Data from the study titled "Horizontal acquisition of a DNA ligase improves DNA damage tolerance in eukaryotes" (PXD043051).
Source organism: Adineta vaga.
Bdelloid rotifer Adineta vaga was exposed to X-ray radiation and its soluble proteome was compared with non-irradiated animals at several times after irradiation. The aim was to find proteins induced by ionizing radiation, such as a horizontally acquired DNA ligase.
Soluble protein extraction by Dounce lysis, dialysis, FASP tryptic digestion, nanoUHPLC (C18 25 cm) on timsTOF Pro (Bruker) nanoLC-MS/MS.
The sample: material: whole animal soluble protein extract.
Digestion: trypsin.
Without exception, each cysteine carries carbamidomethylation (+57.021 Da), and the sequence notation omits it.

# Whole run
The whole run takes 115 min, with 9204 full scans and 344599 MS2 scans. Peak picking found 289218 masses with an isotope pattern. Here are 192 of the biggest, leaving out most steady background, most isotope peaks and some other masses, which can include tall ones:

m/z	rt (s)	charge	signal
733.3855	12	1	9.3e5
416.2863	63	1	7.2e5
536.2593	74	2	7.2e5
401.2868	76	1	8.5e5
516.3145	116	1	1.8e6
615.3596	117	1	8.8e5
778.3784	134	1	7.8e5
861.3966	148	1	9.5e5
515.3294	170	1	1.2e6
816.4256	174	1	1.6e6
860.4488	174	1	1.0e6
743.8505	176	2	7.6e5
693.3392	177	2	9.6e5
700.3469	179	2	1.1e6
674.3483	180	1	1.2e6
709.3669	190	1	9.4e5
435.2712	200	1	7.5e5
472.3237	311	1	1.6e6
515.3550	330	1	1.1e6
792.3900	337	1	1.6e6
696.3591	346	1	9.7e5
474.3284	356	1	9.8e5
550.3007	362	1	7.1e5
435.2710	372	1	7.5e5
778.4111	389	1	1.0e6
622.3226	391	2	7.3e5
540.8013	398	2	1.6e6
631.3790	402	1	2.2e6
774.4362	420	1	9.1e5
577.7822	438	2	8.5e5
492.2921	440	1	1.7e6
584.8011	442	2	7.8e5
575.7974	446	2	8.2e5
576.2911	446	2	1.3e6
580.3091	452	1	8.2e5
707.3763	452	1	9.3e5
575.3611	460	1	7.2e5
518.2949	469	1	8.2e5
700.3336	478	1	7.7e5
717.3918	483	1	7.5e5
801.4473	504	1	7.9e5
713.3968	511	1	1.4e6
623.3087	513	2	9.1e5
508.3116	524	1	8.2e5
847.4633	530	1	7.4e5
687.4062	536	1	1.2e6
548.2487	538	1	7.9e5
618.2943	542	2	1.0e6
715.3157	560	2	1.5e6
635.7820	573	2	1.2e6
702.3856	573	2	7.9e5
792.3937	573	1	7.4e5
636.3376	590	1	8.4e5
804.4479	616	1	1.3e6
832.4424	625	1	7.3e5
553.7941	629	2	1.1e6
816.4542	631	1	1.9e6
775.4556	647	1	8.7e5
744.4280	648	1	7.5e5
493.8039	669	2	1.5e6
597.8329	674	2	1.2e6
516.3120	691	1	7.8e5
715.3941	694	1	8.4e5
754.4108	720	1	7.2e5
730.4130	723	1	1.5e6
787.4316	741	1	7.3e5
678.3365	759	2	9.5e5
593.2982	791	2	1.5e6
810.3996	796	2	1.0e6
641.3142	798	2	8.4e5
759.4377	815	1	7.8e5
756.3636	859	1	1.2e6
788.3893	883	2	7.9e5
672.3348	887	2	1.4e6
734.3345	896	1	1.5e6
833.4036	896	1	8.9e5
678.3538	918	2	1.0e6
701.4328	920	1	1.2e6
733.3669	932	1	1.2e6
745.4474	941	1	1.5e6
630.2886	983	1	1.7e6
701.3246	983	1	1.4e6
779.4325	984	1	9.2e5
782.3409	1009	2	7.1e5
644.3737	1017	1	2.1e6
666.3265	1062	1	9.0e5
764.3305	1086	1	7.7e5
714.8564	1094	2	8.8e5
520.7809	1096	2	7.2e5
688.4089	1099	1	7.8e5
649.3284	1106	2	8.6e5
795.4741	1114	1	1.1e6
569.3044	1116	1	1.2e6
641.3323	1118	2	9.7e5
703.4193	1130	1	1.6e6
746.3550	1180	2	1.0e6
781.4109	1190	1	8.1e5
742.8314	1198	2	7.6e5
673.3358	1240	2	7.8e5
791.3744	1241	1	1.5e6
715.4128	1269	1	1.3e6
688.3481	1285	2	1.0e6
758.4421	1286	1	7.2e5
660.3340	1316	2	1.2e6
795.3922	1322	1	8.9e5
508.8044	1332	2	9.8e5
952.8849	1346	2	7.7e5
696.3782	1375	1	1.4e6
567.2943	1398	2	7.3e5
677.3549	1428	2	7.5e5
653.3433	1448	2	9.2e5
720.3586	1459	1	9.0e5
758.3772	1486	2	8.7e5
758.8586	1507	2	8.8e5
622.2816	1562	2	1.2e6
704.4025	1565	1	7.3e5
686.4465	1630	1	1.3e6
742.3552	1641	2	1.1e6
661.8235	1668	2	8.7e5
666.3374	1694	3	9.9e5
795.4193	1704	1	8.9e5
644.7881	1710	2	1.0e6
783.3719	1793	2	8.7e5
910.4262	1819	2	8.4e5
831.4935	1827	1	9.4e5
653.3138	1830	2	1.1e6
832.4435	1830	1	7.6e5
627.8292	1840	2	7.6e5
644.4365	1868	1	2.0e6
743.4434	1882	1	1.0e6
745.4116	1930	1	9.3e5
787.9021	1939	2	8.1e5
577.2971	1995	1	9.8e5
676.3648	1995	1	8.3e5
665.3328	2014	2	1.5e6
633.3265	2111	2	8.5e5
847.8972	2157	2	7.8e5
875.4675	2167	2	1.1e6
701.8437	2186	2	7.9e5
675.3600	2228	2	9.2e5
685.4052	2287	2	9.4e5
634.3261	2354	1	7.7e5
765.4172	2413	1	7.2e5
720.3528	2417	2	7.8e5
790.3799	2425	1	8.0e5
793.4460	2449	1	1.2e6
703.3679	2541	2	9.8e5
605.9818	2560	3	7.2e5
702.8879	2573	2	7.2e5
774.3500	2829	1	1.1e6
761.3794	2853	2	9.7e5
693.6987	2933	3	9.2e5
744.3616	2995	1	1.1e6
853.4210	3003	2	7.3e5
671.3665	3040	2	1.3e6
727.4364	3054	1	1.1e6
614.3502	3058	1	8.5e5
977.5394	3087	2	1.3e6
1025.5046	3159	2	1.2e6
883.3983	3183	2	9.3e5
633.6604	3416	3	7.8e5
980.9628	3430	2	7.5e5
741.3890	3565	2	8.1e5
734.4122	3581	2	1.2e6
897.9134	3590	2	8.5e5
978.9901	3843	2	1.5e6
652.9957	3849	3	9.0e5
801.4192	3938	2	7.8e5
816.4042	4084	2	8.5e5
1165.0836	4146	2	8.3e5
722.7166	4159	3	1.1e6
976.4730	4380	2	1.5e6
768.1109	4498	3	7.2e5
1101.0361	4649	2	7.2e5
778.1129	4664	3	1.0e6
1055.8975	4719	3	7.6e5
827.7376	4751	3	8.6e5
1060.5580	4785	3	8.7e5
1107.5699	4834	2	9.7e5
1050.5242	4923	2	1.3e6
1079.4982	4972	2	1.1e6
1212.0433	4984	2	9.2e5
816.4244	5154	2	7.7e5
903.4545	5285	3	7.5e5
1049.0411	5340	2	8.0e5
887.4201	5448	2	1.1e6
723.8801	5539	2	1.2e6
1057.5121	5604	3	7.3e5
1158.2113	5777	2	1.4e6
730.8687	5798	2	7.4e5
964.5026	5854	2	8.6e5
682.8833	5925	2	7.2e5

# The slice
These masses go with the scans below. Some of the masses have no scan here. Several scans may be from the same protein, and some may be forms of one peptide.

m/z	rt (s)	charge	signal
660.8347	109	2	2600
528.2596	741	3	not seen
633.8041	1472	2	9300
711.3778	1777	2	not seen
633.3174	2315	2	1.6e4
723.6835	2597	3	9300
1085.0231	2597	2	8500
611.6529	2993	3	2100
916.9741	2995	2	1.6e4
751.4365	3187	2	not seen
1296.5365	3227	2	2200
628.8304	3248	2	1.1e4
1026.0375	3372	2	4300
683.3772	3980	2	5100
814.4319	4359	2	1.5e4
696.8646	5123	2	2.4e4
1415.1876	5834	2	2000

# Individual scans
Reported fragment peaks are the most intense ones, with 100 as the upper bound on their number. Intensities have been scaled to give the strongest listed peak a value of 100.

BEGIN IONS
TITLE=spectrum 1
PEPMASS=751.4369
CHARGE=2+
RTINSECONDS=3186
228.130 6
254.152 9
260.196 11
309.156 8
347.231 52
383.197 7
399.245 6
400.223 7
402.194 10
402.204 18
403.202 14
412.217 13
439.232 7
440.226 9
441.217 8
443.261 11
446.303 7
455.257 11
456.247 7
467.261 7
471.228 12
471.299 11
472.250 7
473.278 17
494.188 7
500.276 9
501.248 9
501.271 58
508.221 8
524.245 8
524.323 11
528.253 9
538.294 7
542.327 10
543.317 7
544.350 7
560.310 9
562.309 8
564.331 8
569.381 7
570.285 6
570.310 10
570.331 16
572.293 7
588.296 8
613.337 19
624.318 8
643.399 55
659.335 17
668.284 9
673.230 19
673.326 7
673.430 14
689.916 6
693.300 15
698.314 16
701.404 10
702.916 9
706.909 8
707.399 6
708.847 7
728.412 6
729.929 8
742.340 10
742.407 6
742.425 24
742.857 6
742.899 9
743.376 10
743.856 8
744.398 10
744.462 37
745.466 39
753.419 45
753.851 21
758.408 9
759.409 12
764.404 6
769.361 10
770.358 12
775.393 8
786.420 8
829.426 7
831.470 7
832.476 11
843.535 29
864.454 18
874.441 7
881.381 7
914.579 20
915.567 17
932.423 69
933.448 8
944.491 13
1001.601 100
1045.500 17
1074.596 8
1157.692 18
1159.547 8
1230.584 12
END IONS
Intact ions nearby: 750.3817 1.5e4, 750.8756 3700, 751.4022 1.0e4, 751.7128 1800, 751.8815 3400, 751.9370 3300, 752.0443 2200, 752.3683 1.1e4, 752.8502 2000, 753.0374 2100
Candidates, best first:
- TDKGVSAVANLVSLK, probability 0.99
Source protein: Pseudouridylate synthase 1 homolog (JYZ213_LOCUS12347, A0A814C1F8, Adineta steineri)
Annotated peaks:
ion	m/z
y2+	260.20
y3+	347.23
int. DKGV	400.22
b4+	402.19
y4+	446.30
b10++	472.25
b5+	501.27
y11-NH3++	542.33
a6+	560.31
b6-H2O+	570.29
b6+	588.30
b13-NH3++	613.34
y13++	643.40
b7+	659.34
y6+	673.43
prec-H2O++	742.43
y7+	744.46
b8+	758.41
b9+	829.43
y8+	843.54
y9+	914.58
y10+	1001.60
y12+	1157.69

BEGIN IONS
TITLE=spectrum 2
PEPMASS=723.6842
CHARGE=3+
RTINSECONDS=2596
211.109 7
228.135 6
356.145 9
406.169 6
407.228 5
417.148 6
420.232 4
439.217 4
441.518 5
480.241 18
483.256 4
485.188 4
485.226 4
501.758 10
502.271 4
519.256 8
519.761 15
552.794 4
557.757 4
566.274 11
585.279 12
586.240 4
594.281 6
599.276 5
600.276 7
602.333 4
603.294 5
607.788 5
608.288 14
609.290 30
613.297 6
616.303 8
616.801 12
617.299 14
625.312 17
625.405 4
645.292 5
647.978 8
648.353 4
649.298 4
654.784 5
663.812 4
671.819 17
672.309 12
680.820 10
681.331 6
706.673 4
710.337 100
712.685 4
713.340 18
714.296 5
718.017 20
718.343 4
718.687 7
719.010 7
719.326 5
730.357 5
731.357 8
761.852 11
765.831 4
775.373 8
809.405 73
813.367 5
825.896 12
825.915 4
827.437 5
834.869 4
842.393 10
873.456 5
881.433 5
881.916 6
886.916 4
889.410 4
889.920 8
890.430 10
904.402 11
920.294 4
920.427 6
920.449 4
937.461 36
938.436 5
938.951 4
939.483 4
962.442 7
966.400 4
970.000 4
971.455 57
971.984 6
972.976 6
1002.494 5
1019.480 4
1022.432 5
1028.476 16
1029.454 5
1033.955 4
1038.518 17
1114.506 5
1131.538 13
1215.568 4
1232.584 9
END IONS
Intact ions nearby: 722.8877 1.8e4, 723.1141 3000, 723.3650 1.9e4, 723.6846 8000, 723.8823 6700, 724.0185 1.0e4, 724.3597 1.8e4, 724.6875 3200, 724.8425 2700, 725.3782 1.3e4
Candidates, best first:
- LNYQKPEEETQVTEDAFK, probability 0.99
Source protein: a variant or close relative of Probable ATP-dependent RNA helicase DDX46 (IZO911_LOCUS25097, A0A814RTI7, Adineta steineri)
Annotated peaks:
ion	m/z
b2-NH3+	211.11
b2+	228.14
int. PEE	356.15
y4+	480.24
int. QKPE	483.26
int. PEEE	485.19
b8++	501.76
b4+	519.26
y9++	519.76
b9-NH3++	557.76
b9++	566.27
int. PEEET	586.24
b10-H2O++	607.79
b10-NH3++	608.29
y5+	609.29
b10++	616.80
b10++ isotope	617.30
y16+++	647.98
b11-H2O++	671.82
b11-NH3++	672.31
b11++	680.82
y6+	710.34
int. PEEETQ	714.30
prec-NH3+++	718.02
b12++	730.36
y13++	761.85
y7+	809.41
y14++	825.90
b7+	873.46
y15++	889.92
y8-NH3+	920.43
y8+	937.46
b16++	938.44
y16-H2O++	962.44
y16++	971.46
b8+	1002.49
y17-H2O++	1019.48
y17++	1028.48
y9+	1038.52
b9-NH3+	1114.51
b9+	1131.54
b10-NH3+	1215.57
b10+	1232.58

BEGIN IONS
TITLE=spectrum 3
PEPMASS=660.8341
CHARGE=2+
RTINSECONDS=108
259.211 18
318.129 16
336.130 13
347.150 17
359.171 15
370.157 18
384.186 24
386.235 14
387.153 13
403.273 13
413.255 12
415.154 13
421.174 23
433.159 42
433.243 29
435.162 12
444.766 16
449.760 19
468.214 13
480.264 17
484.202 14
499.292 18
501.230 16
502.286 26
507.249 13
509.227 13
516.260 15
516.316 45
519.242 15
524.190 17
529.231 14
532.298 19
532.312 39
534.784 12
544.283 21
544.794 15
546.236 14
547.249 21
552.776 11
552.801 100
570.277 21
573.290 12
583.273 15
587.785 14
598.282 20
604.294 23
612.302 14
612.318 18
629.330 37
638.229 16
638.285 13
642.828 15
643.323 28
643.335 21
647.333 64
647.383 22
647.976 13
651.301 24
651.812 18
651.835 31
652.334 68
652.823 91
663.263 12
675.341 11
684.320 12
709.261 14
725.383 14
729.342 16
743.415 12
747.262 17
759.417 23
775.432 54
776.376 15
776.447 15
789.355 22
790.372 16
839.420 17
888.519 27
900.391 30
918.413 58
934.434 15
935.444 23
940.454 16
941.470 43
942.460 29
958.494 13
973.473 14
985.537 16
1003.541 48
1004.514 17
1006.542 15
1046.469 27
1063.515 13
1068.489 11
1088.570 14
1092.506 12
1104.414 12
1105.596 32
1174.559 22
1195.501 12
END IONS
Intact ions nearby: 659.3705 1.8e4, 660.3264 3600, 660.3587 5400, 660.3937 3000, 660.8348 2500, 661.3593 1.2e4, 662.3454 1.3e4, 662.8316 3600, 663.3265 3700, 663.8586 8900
Candidates, best first:
- SETDLKDEQKK, probability 0.99
Source protein: a variant or close relative of Probable ATP-dependent RNA helicase DDX46 (IZO911_LOCUS25097, A0A814RTI7, Adineta steineri)
Annotated peaks:
ion	m/z
b3+	318.13
y3-NH3+	386.24
y3+	403.27
b4-H2O+	415.15
b4+	433.16
y7++	444.77
int. KDEQ	501.23
y4+	532.31
y9-NH3++	544.28
b5+	546.24
y9++	552.80
b10++	587.79
y5-H2O+	629.33
y5+	647.33
prec-H2O++	651.84
prec-NH3++	652.33
y6+	775.43
b7+	789.36
y7+	888.52
b8-H2O+	900.39
b8+	918.41
y8-H2O+	985.54
y8+	1003.54
b9+	1046.47
b10+	1174.56

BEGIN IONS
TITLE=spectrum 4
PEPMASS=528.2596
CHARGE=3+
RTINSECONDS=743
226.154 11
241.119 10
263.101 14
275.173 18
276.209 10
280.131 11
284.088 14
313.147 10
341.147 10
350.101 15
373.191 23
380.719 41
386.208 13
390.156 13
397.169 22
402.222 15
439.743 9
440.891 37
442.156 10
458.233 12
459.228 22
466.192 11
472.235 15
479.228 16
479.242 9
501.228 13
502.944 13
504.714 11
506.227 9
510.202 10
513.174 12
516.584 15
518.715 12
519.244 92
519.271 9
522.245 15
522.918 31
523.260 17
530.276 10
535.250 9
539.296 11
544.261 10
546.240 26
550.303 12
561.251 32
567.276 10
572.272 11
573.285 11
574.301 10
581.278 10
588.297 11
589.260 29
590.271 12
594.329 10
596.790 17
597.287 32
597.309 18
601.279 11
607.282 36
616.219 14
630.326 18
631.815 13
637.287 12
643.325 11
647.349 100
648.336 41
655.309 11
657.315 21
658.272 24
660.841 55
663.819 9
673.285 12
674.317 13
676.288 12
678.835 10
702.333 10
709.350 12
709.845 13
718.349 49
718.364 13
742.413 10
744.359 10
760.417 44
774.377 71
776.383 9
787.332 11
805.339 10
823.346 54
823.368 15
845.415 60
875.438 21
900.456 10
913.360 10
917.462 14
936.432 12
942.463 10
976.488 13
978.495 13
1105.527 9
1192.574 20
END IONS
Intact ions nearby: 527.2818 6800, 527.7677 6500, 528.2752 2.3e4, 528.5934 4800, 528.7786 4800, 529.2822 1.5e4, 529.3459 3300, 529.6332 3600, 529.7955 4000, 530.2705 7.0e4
Candidates, best first:
- FDKSETDLKDEQK, probability 0.99
Source protein: a variant or close relative of Probable ATP-dependent RNA helicase DDX46 (IZO911_LOCUS25097, A0A814RTI7, Adineta steineri)
Annotated peaks:
ion	m/z
b2+	263.10
y2+	275.17
b3-H2O+	373.19
y6++	380.72
y3-H2O+	386.21
y11+++	440.89
y4-H2O+	501.23
y4+	519.24
prec-H2O+++	522.25
y9-H2O++	544.26
b10-H2O++	581.28
b5-H2O+	589.26
b10++	590.27
y10++	596.79
b5+	607.28
y5+	647.35
y11++	660.84
y12-H2O++	709.35
y12-NH3++	709.85
y12++	718.35
y6-H2O+	742.41
y6+	760.42
b7-H2O+	805.34
b7+	823.35
y7+	875.44
b8+	936.43
y8+	976.49
y9+	1105.53
y10+	1192.57

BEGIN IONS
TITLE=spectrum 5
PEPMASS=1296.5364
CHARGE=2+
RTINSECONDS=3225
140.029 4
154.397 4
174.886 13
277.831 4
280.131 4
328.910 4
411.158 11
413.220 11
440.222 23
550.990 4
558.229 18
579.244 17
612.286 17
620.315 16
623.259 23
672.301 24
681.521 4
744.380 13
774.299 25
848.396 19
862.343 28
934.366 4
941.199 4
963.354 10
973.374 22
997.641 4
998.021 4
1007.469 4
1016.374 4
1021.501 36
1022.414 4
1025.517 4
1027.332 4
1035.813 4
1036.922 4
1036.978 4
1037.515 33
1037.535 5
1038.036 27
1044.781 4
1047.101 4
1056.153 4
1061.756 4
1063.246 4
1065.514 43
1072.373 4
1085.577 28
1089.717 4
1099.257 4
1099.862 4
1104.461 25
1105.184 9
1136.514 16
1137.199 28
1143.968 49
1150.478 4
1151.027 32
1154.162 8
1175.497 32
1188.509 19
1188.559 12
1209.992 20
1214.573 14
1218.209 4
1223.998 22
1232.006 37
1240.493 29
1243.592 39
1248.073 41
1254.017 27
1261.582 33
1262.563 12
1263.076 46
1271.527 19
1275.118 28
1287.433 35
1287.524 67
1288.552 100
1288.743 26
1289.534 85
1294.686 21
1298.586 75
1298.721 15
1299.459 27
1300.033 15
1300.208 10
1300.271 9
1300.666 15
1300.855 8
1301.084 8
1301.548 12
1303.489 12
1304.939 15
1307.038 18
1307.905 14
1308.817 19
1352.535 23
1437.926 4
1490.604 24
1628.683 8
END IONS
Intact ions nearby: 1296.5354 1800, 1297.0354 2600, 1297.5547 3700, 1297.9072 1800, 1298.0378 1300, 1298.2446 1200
Candidates, best first: unidentified

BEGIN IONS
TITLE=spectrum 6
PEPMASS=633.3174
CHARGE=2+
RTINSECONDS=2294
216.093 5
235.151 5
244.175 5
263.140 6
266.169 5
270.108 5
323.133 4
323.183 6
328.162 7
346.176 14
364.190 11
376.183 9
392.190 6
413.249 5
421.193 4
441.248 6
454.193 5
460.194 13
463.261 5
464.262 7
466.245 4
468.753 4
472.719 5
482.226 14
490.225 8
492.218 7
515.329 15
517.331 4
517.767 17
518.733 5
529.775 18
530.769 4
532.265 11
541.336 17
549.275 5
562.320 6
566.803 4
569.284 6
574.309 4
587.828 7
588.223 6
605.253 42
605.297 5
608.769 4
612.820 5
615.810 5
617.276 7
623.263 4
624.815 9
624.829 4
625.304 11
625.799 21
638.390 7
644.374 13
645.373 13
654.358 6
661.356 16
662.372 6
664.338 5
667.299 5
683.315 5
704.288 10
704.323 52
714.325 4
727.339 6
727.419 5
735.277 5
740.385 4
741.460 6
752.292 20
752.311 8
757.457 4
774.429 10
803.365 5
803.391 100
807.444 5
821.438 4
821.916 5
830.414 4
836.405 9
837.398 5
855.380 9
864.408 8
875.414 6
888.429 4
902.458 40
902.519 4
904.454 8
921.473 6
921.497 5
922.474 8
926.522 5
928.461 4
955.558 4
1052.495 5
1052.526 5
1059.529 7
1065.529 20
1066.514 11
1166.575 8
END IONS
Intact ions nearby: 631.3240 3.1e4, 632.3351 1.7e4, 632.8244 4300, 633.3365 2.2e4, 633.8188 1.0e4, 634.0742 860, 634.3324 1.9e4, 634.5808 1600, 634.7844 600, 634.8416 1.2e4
Candidates, best first:
- VTYVVVDEADR, probability 0.90
Source protein: Probable ATP-dependent RNA helicase DDX46 (IZO911_LOCUS25097, A0A814RTI7, Adineta steineri)
Annotated peaks:
ion	m/z
b3-H2O+	346.18
b3+	364.19
b4+	463.26
y4+	490.23
b5+	562.32
y5-NH3+	588.22
y5+	605.25
prec-NH3++	624.82
y6+	704.32
y7+	803.39
y8+	902.46
y9+	1065.53
y10+	1166.58

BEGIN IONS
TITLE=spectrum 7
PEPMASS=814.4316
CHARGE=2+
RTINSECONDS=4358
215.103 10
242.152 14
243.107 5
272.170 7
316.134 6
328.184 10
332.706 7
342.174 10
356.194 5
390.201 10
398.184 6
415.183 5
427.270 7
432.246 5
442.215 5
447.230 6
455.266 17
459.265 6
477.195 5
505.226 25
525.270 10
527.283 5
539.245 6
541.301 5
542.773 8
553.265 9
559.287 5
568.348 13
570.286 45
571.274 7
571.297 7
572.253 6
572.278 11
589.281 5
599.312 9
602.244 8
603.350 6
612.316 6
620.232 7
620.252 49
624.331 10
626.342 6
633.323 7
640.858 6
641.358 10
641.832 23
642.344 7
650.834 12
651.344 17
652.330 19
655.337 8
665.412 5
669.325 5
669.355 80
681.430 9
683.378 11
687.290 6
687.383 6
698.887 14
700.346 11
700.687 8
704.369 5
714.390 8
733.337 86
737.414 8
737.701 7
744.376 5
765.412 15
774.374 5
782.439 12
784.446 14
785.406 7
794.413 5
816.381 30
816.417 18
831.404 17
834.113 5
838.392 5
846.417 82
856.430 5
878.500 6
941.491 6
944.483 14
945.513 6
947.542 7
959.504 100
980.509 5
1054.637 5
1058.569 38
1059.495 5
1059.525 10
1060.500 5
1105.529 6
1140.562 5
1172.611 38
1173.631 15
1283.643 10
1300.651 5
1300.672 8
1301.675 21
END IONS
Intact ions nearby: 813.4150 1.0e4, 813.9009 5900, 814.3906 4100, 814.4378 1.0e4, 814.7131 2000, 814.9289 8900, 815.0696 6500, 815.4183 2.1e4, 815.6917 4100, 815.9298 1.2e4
Candidates, best first: no confident match

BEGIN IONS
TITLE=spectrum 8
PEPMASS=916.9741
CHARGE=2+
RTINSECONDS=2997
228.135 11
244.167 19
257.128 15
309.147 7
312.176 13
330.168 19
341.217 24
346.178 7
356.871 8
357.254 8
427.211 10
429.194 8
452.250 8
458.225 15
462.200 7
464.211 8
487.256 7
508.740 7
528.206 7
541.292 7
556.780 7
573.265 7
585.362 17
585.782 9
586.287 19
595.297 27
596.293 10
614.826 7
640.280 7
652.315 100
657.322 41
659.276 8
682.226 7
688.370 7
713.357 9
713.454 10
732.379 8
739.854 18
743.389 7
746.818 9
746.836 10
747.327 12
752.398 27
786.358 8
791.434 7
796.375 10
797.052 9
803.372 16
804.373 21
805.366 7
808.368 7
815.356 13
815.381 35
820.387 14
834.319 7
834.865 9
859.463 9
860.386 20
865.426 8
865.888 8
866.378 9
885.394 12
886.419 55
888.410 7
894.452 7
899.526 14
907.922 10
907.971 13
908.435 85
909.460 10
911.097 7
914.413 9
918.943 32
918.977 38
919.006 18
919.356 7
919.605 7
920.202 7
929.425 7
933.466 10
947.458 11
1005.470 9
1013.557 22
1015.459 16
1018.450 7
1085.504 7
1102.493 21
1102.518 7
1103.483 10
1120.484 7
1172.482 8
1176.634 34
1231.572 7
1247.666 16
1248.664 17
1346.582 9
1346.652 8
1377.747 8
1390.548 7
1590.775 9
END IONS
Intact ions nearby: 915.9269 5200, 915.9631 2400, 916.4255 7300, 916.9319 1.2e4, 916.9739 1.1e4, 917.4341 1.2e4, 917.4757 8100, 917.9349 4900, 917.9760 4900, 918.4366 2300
Candidates, best first:
- DTIQQAYNADKIDIPK, probability 0.99
Source protein: Pseudouridylate synthase 1 homolog (JYZ213_LOCUS12347, A0A814C1F8, Adineta steineri)
Annotated peaks:
ion	m/z
y2+	244.17
b3+	330.17
y3+	357.25
b4+	458.23
y5+	585.36
b5+	586.29
b6+	657.32
y12++	688.37
y6+	713.45
y13-H2O++	743.39
y13++	752.40
b7-NH3+	803.37
b7+	820.39
y15++	859.46
y8+	899.53
prec-H2O++	907.97
b9+	1005.47
y9+	1013.56
b10-H2O+	1102.49
b10-NH3+	1103.48
b10+	1120.48
y10+	1176.63
b11-NH3+	1231.57
y11+	1247.67
y11+ isotope	1248.66
Likely co-fragmented peptide: INLFDQSEAYGPADHR, 2+, precursor 916.93. Ions: b2+ 228.14, b3+ 341.22, y5+ 595.30, y7+ 815.38, y8+ 886.42, b8+ 947.46, y9+ 1015.46

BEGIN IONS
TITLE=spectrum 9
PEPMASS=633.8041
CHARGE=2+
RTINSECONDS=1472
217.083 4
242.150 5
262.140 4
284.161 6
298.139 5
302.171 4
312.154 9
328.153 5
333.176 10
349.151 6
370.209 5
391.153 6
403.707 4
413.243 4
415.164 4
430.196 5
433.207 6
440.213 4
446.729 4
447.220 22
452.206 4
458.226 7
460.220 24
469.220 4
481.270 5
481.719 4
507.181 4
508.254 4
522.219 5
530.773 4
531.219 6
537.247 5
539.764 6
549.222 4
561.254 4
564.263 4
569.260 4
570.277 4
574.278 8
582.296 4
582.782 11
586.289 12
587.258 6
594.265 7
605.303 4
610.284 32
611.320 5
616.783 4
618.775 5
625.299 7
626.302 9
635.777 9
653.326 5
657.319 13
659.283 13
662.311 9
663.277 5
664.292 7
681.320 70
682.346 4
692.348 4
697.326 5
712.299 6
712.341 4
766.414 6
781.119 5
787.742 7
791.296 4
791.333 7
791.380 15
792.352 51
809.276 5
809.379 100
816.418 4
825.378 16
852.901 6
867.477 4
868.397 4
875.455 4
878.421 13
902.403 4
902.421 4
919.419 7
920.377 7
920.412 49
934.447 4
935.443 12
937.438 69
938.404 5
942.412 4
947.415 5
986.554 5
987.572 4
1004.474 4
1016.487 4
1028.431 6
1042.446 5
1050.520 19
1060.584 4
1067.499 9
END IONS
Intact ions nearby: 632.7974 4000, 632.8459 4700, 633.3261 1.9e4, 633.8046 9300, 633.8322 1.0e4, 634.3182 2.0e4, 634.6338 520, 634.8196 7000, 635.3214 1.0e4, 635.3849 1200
Relative to scan 8, the neutral mass is about 566.34 Da lighter. The peaks in common include that scan's b4+, b5+ and b6+. Shifted by that mass, divided by the ion's charge: that scan's y8+ to 333.18 (y3+ here), y9+ to 447.22 (y4+ here), y10+ to 610.28 (y5+ here), y11+ to 681.32 (y6+ here), y13++ to 469.22 (y8++ here).
Candidates, best first:
- DTIQQAYNADK, probability 0.99
Source protein: Pseudouridylate synthase 1 homolog (JYZ213_LOCUS12347, A0A814C1F8, Adineta steineri)
Annotated peaks:
ion	m/z
b2+	217.08
int. IQ	242.15
y2+	262.14
a3+	302.17
b3-H2O+	312.15
y3+	333.18
int. AYN	349.15
int. IQQ	370.21
y4-NH3+	430.20
b4-H2O+	440.21
y4+	447.22
b4+	458.23
y8-H2O++	460.22
y8++	469.22
b5-NH3+	569.26
b5+	586.29
y5+	610.28
b6+	657.32
y6-NH3+	664.29
y6+	681.32
y7-NH3+	792.35
y7+	809.38
y8-H2O+	919.42
y8-NH3+	920.41
y8+	937.44
y9+	1050.52

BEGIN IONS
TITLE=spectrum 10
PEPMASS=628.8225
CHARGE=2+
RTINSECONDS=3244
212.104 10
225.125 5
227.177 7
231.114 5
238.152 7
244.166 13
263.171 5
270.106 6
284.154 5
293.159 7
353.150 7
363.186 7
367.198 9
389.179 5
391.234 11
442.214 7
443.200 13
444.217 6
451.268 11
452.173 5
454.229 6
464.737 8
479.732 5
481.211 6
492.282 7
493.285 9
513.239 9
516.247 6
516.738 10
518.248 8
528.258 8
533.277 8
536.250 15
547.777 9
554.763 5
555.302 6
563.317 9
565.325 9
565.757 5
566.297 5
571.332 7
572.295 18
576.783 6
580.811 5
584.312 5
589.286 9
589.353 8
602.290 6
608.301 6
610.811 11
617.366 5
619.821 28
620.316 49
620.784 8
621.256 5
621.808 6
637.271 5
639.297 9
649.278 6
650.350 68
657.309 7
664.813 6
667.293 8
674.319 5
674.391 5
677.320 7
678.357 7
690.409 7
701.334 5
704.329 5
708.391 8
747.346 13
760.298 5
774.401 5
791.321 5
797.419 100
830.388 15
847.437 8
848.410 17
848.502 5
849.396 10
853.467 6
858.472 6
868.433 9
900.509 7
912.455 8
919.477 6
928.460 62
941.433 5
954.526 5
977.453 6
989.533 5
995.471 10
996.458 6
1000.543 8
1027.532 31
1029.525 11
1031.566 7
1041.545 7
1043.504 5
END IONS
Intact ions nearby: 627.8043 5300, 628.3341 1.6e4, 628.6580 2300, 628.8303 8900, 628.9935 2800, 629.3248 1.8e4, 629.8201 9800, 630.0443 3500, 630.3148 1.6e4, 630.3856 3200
Candidates, best first:
- QTVMFSATFPK, probability 0.99
Source protein: Probable ATP-dependent RNA helicase DDX46 (IZO911_LOCUS25097, A0A814RTI7, Adineta steineri)
Annotated peaks:
ion	m/z
b2-H2O+	212.10
int. VM	231.11
y2+	244.17
y3+	391.23
b4-H2O+	442.21
b4-NH3+	443.20
y8++	464.74
y4+	492.28
y5+	563.32
b5-H2O+	589.29
prec-H2O++	619.82
y6+	650.35
b7-H2O+	747.35
y7+	797.42
y8+	928.46
b9-H2O+	995.47
b9-NH3+	996.46
y9+	1027.53

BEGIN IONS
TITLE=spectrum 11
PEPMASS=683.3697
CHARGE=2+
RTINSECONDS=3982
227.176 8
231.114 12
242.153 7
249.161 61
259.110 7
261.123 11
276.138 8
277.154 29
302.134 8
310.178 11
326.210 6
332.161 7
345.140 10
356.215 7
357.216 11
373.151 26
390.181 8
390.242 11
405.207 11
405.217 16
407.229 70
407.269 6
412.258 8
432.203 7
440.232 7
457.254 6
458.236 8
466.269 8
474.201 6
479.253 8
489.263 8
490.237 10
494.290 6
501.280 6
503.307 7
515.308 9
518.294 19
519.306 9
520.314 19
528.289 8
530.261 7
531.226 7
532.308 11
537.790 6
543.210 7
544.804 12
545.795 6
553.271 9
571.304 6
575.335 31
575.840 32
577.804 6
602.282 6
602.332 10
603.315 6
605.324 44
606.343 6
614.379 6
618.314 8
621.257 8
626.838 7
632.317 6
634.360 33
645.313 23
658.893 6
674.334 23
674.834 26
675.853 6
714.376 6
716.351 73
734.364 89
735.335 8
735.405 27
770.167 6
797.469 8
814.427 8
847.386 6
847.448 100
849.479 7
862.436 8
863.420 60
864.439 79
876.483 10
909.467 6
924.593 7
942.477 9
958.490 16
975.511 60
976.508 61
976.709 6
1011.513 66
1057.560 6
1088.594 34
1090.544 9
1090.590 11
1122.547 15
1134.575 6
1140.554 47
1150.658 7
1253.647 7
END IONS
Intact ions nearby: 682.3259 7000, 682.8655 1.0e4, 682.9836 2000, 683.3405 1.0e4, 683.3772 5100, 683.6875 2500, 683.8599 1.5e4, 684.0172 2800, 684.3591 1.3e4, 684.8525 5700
Candidates, best first:
- LYLQIESLTER picked at isotope +1, probability 0.90
Source protein: a variant or close relative of Probable ATP-dependent RNA helicase DDX46 (IZO911_LOCUS25097, A0A814RTI7, Adineta steineri)
Annotated peaks:
ion	m/z
a2+	249.16
b2+	277.15
b3+	390.24
y3+	405.21
y8-H2O++	479.25
b4-NH3+	501.28
b4+	518.29
y9++	544.80
y5+	605.32
y6-H2O+	716.35
y6+	734.36
b7+	847.45
y8-NH3+	958.49
y8+	975.51
y8+ isotope	976.51
y9+	1088.59

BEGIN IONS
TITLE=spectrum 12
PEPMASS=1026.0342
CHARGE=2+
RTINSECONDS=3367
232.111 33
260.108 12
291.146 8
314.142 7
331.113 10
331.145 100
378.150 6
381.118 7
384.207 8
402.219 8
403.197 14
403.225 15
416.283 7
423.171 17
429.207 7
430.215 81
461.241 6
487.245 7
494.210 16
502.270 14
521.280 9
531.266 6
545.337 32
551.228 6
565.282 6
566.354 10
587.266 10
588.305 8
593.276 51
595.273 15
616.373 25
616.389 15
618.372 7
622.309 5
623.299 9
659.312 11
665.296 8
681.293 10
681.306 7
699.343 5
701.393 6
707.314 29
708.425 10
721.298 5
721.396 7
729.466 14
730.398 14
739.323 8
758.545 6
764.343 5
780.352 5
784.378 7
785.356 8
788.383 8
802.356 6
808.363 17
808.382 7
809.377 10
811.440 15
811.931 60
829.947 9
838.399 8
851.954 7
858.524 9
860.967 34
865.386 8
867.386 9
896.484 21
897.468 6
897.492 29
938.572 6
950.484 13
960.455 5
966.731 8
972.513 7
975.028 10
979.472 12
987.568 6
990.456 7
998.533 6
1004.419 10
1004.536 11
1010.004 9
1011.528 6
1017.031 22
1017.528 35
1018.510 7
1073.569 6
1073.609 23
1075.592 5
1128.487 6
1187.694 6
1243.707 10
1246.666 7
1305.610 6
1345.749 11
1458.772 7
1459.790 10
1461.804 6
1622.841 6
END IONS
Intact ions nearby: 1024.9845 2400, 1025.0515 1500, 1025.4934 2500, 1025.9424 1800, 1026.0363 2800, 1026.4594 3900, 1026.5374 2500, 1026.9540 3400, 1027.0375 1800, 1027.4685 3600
Candidates, best first:
- CVAVYGGTGISEQIAELKR, probability 0.99
Source protein: Probable ATP-dependent RNA helicase DDX46 (IZO911_LOCUS25097, A0A814RTI7, Adineta steineri)
Annotated peaks:
ion	m/z
a2+	232.11
b2+	260.11
b3+	331.15
a4+	402.22
b4+	430.22
y4+	545.34
a5+	565.28
b5+	593.28
y5+	616.37
y13++	701.39
b7+	707.31
y14-NH3++	721.40
y6+	729.47
b8+	808.36
y15++	811.44
y16-H2O++	851.95
y16++	860.97
b9+	865.39
y17++	896.48
b10-H2O+	960.46
prec-H2O++	1017.03
prec-NH3++	1017.53
y9+	1073.61
y11+	1243.71
y14+	1458.77

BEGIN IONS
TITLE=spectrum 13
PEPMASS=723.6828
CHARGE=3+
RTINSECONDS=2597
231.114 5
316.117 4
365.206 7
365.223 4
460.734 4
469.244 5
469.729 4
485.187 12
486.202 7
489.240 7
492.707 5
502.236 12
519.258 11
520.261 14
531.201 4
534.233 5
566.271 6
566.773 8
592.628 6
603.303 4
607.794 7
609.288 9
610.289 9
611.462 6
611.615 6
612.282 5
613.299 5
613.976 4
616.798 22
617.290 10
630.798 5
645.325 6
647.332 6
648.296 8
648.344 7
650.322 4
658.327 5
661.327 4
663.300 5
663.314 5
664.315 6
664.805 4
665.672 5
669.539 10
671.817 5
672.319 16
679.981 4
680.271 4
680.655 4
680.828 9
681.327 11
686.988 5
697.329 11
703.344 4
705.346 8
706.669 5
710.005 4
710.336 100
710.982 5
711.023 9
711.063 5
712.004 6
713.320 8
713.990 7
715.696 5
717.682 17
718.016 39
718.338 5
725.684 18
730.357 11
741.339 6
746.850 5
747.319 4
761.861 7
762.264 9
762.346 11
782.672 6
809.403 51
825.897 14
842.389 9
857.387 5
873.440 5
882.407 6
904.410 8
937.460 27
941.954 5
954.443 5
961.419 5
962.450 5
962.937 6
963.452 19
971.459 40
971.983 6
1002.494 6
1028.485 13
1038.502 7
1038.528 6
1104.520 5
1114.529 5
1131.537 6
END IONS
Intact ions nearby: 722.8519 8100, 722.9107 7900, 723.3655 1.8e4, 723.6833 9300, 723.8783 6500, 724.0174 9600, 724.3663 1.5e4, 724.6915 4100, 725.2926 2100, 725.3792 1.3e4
The same precursor as scan 2 and at about the same time. Recurring here: scan 2's y6+, y7+, y8+, y9+, y13++, y14++, y16++ and y17++.
Candidates, best first:
- LNYQKPEEETQVTEDAFK, probability 0.99
Source protein: a variant or close relative of Probable ATP-dependent RNA helicase DDX46 (IZO911_LOCUS25097, A0A814RTI7, Adineta steineri)
Annotated peaks:
ion	m/z
int. EDA	316.12
y3+	365.22
y8++	469.24
int. PEEE	485.19
b4-NH3+	502.24
b4+	519.26
b9++	566.27
b9++ isotope	566.77
b10-H2O++	607.79
y5+	609.29
b10++	616.80
b11-H2O++	671.82
b11-NH3++	672.32
b11++	680.83
b11++ isotope	681.33
y6+	710.34
y12++	713.32
prec-H2O+++	717.68
prec-NH3+++	718.02
b12++	730.36
y13++	761.86
y7+	809.40
y14++	825.90
b7+	873.44
y8+	937.46
y16-H2O++	962.45
y16-NH3++	962.94
y16++	971.46
b8+	1002.49
y17++	1028.49
y9+	1038.50
b9+	1131.54

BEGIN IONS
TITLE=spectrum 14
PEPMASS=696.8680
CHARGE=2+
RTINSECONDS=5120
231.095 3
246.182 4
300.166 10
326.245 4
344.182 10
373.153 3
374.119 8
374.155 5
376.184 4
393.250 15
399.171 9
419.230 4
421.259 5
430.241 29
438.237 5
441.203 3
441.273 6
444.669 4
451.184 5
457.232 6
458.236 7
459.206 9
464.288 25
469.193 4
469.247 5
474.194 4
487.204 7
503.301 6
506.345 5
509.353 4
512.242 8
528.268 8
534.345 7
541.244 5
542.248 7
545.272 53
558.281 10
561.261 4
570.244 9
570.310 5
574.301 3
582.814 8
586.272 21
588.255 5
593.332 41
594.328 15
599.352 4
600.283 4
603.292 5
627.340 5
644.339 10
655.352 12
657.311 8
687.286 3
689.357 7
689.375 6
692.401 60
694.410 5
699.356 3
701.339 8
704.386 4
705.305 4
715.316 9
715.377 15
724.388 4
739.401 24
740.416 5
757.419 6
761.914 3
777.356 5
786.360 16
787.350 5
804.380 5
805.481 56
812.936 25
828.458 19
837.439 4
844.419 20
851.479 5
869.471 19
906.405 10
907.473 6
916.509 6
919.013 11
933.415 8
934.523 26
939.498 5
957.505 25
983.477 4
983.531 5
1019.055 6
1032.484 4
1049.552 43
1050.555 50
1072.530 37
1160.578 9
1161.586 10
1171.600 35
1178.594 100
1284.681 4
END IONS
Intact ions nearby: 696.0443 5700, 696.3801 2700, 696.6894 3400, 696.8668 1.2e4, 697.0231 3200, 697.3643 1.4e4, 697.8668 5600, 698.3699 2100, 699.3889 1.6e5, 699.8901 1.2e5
Candidates, best first:
- TIEDELVEAFVK, probability 0.99
Source protein: Pseudouridylate synthase 1 homolog (JYZ213_LOCUS12347, A0A814C1F8, Adineta steineri)
Annotated peaks:
ion	m/z
y2+	246.18
b3+	344.18
int. EDE	374.12
y3+	393.25
b4-H2O+	441.20
int. DELV	457.23
b4+	459.21
y4+	464.29
int. IEDE	487.20
b5-H2O+	570.24
b5+	588.26
y5+	593.33
y6+	692.40
b6+	701.34
y7+	805.48
y8-H2O+	916.51
y8+	934.52
y9+	1049.55
y9+ isotope	1050.56
y10-H2O+	1160.58
y10-NH3+	1161.59
y10+	1178.59

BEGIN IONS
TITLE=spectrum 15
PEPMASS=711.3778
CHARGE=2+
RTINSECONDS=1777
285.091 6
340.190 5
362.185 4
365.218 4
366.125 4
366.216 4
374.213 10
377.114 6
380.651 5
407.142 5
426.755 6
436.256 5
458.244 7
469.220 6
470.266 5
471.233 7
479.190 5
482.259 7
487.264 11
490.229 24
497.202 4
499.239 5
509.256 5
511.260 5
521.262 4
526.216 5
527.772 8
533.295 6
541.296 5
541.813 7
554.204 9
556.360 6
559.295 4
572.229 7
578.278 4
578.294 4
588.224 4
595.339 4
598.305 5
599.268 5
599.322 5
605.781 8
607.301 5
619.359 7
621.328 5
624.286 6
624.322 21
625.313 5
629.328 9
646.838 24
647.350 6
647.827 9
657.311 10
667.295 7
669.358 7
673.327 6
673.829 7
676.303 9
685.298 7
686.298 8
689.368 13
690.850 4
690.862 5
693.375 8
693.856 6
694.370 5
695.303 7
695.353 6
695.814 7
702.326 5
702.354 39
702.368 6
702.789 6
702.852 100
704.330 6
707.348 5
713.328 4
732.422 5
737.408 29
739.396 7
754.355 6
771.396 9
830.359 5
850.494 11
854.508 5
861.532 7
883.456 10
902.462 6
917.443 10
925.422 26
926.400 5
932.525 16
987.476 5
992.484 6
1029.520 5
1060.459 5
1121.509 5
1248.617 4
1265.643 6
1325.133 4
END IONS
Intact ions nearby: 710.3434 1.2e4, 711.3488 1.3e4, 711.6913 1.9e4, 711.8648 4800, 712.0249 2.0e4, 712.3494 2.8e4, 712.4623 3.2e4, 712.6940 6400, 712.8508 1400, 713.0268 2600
Against scan 6, this peptide measures about 156.12 Da heavier. Shared peaks include that scan's y4+, y6+ and y8+.
Candidates, best first:
- RVTYVVVDEADR, probability 0.60
Source protein: Probable ATP-dependent RNA helicase DDX46 (IZO911_LOCUS25097, A0A814RTI7, Adineta steineri), if the peptide is right
Annotated peaks:
ion	m/z
y4+	490.23
y5-NH3+	588.22
b5+	619.36
b11++	624.32
prec-H2O++	702.37
y6+	704.33
y8+	902.46
b8+	932.53
y11-NH3+	1248.62
y11+	1265.64

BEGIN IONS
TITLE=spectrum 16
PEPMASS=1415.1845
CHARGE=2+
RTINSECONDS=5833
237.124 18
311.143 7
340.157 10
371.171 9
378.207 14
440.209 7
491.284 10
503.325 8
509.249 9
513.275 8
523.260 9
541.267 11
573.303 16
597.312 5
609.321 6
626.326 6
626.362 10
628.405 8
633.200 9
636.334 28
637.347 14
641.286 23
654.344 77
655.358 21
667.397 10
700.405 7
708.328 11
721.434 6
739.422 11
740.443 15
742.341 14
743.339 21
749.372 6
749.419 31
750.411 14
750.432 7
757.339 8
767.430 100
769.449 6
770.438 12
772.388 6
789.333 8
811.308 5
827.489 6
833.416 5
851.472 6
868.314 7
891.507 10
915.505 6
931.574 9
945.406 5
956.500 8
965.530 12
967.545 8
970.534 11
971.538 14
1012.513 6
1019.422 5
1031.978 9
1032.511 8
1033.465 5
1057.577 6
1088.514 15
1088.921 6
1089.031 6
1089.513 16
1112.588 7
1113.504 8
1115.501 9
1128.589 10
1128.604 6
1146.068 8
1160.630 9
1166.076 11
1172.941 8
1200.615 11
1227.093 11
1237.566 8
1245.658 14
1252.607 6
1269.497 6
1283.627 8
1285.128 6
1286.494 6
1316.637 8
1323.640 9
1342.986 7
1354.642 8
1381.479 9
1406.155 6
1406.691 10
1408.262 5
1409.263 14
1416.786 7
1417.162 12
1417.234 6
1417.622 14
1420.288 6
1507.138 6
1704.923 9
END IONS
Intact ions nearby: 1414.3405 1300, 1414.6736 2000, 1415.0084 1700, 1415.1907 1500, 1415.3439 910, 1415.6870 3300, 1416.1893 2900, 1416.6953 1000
Candidates, best first:
- TYIYILPTYAFCPVE[+14.0157]EITSESYR, probability 0.15
- TYIYILPTYAFCPVEE[+14.0157]ITSESYR, probability 0.15
Source protein: Pseudouridylate synthase 1 homolog (JYZ213_LOCUS12347, A0A814C1F8, Adineta steineri), if the peptide is right
Annotated peaks for the first candidate:
ion	m/z
a2+	237.12
b3+	378.21
int. IYIL	503.33
b4-H2O+	523.26
b4+	541.27
b5-H2O+	636.33
y5+	641.29
b5+	654.34
y6+	742.34
b6-H2O+	749.42
b6+	767.43
b8+	965.53
y17++	1031.98
y18++	1088.51
b9+	1128.60
y11+	1323.64
prec-H2O++	1406.16
prec-NH3++	1406.69

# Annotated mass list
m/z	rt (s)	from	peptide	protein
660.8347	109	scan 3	SETDLKDEQKK	a variant or close relative of Probable ATP-dependent RNA helicase DDX46 (A0A814RTI7)
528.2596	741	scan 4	FDKSETDLKDEQK	a variant or close relative of Probable ATP-dependent RNA helicase DDX46 (A0A814RTI7)
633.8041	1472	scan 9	DTIQQAYNADK	Pseudouridylate synthase 1 homolog (A0A814C1F8)
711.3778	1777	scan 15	RVTYVVVDEADR (uncertain)	Probable ATP-dependent RNA helicase DDX46 (A0A814RTI7), if the peptide is right
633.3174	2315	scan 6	VTYVVVDEADR	Probable ATP-dependent RNA helicase DDX46 (A0A814RTI7)
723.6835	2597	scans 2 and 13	LNYQKPEEETQVTEDAFK	a variant or close relative of Probable ATP-dependent RNA helicase DDX46 (A0A814RTI7)
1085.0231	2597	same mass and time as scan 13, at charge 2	LNYQKPEEETQVTEDAFK	a variant or close relative of Probable ATP-dependent RNA helicase DDX46 (A0A814RTI7)
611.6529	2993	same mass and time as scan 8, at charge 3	DTIQQAYNADKIDIPK	Pseudouridylate synthase 1 homolog (A0A814C1F8)
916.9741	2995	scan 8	DTIQQAYNADKIDIPK	Pseudouridylate synthase 1 homolog (A0A814C1F8)
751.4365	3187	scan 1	TDKGVSAVANLVSLK	Pseudouridylate synthase 1 homolog (A0A814C1F8)
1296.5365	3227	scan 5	not assigned	-
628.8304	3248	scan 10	QTVMFSATFPK	Probable ATP-dependent RNA helicase DDX46 (A0A814RTI7)
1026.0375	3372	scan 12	CVAVYGGTGISEQIAELKR	Probable ATP-dependent RNA helicase DDX46 (A0A814RTI7)
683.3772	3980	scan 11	LYLQIESLTER picked at isotope +1	a variant or close relative of Probable ATP-dependent RNA helicase DDX46 (A0A814RTI7)
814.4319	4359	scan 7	not assigned	-
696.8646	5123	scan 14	TIEDELVEAFVK	Pseudouridylate synthase 1 homolog (A0A814C1F8)
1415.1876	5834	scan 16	TYIYILPTYAFCPVE[+14.0157]EITSESYR (only a guess)	Pseudouridylate synthase 1 homolog (A0A814C1F8), if the peptide is right

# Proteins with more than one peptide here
- Scans 1, 8, 9 and 14: 4 peptides of Pseudouridylate synthase 1 homolog (JYZ213_LOCUS12347, A0A814C1F8, Adineta steineri). These scans cover residues 12-26, 130-140, 249-260 and 449-464 of its 579 residues. Scan 16 may belong here too.
- Scans 2, 3, 4, 6, 10, 11, 12 and 13: 7 peptides of Probable ATP-dependent RNA helicase DDX46 (IZO911_LOCUS25097, A0A814RTI7, Adineta steineri) or of its close relatives. Scan 15 may belong here too.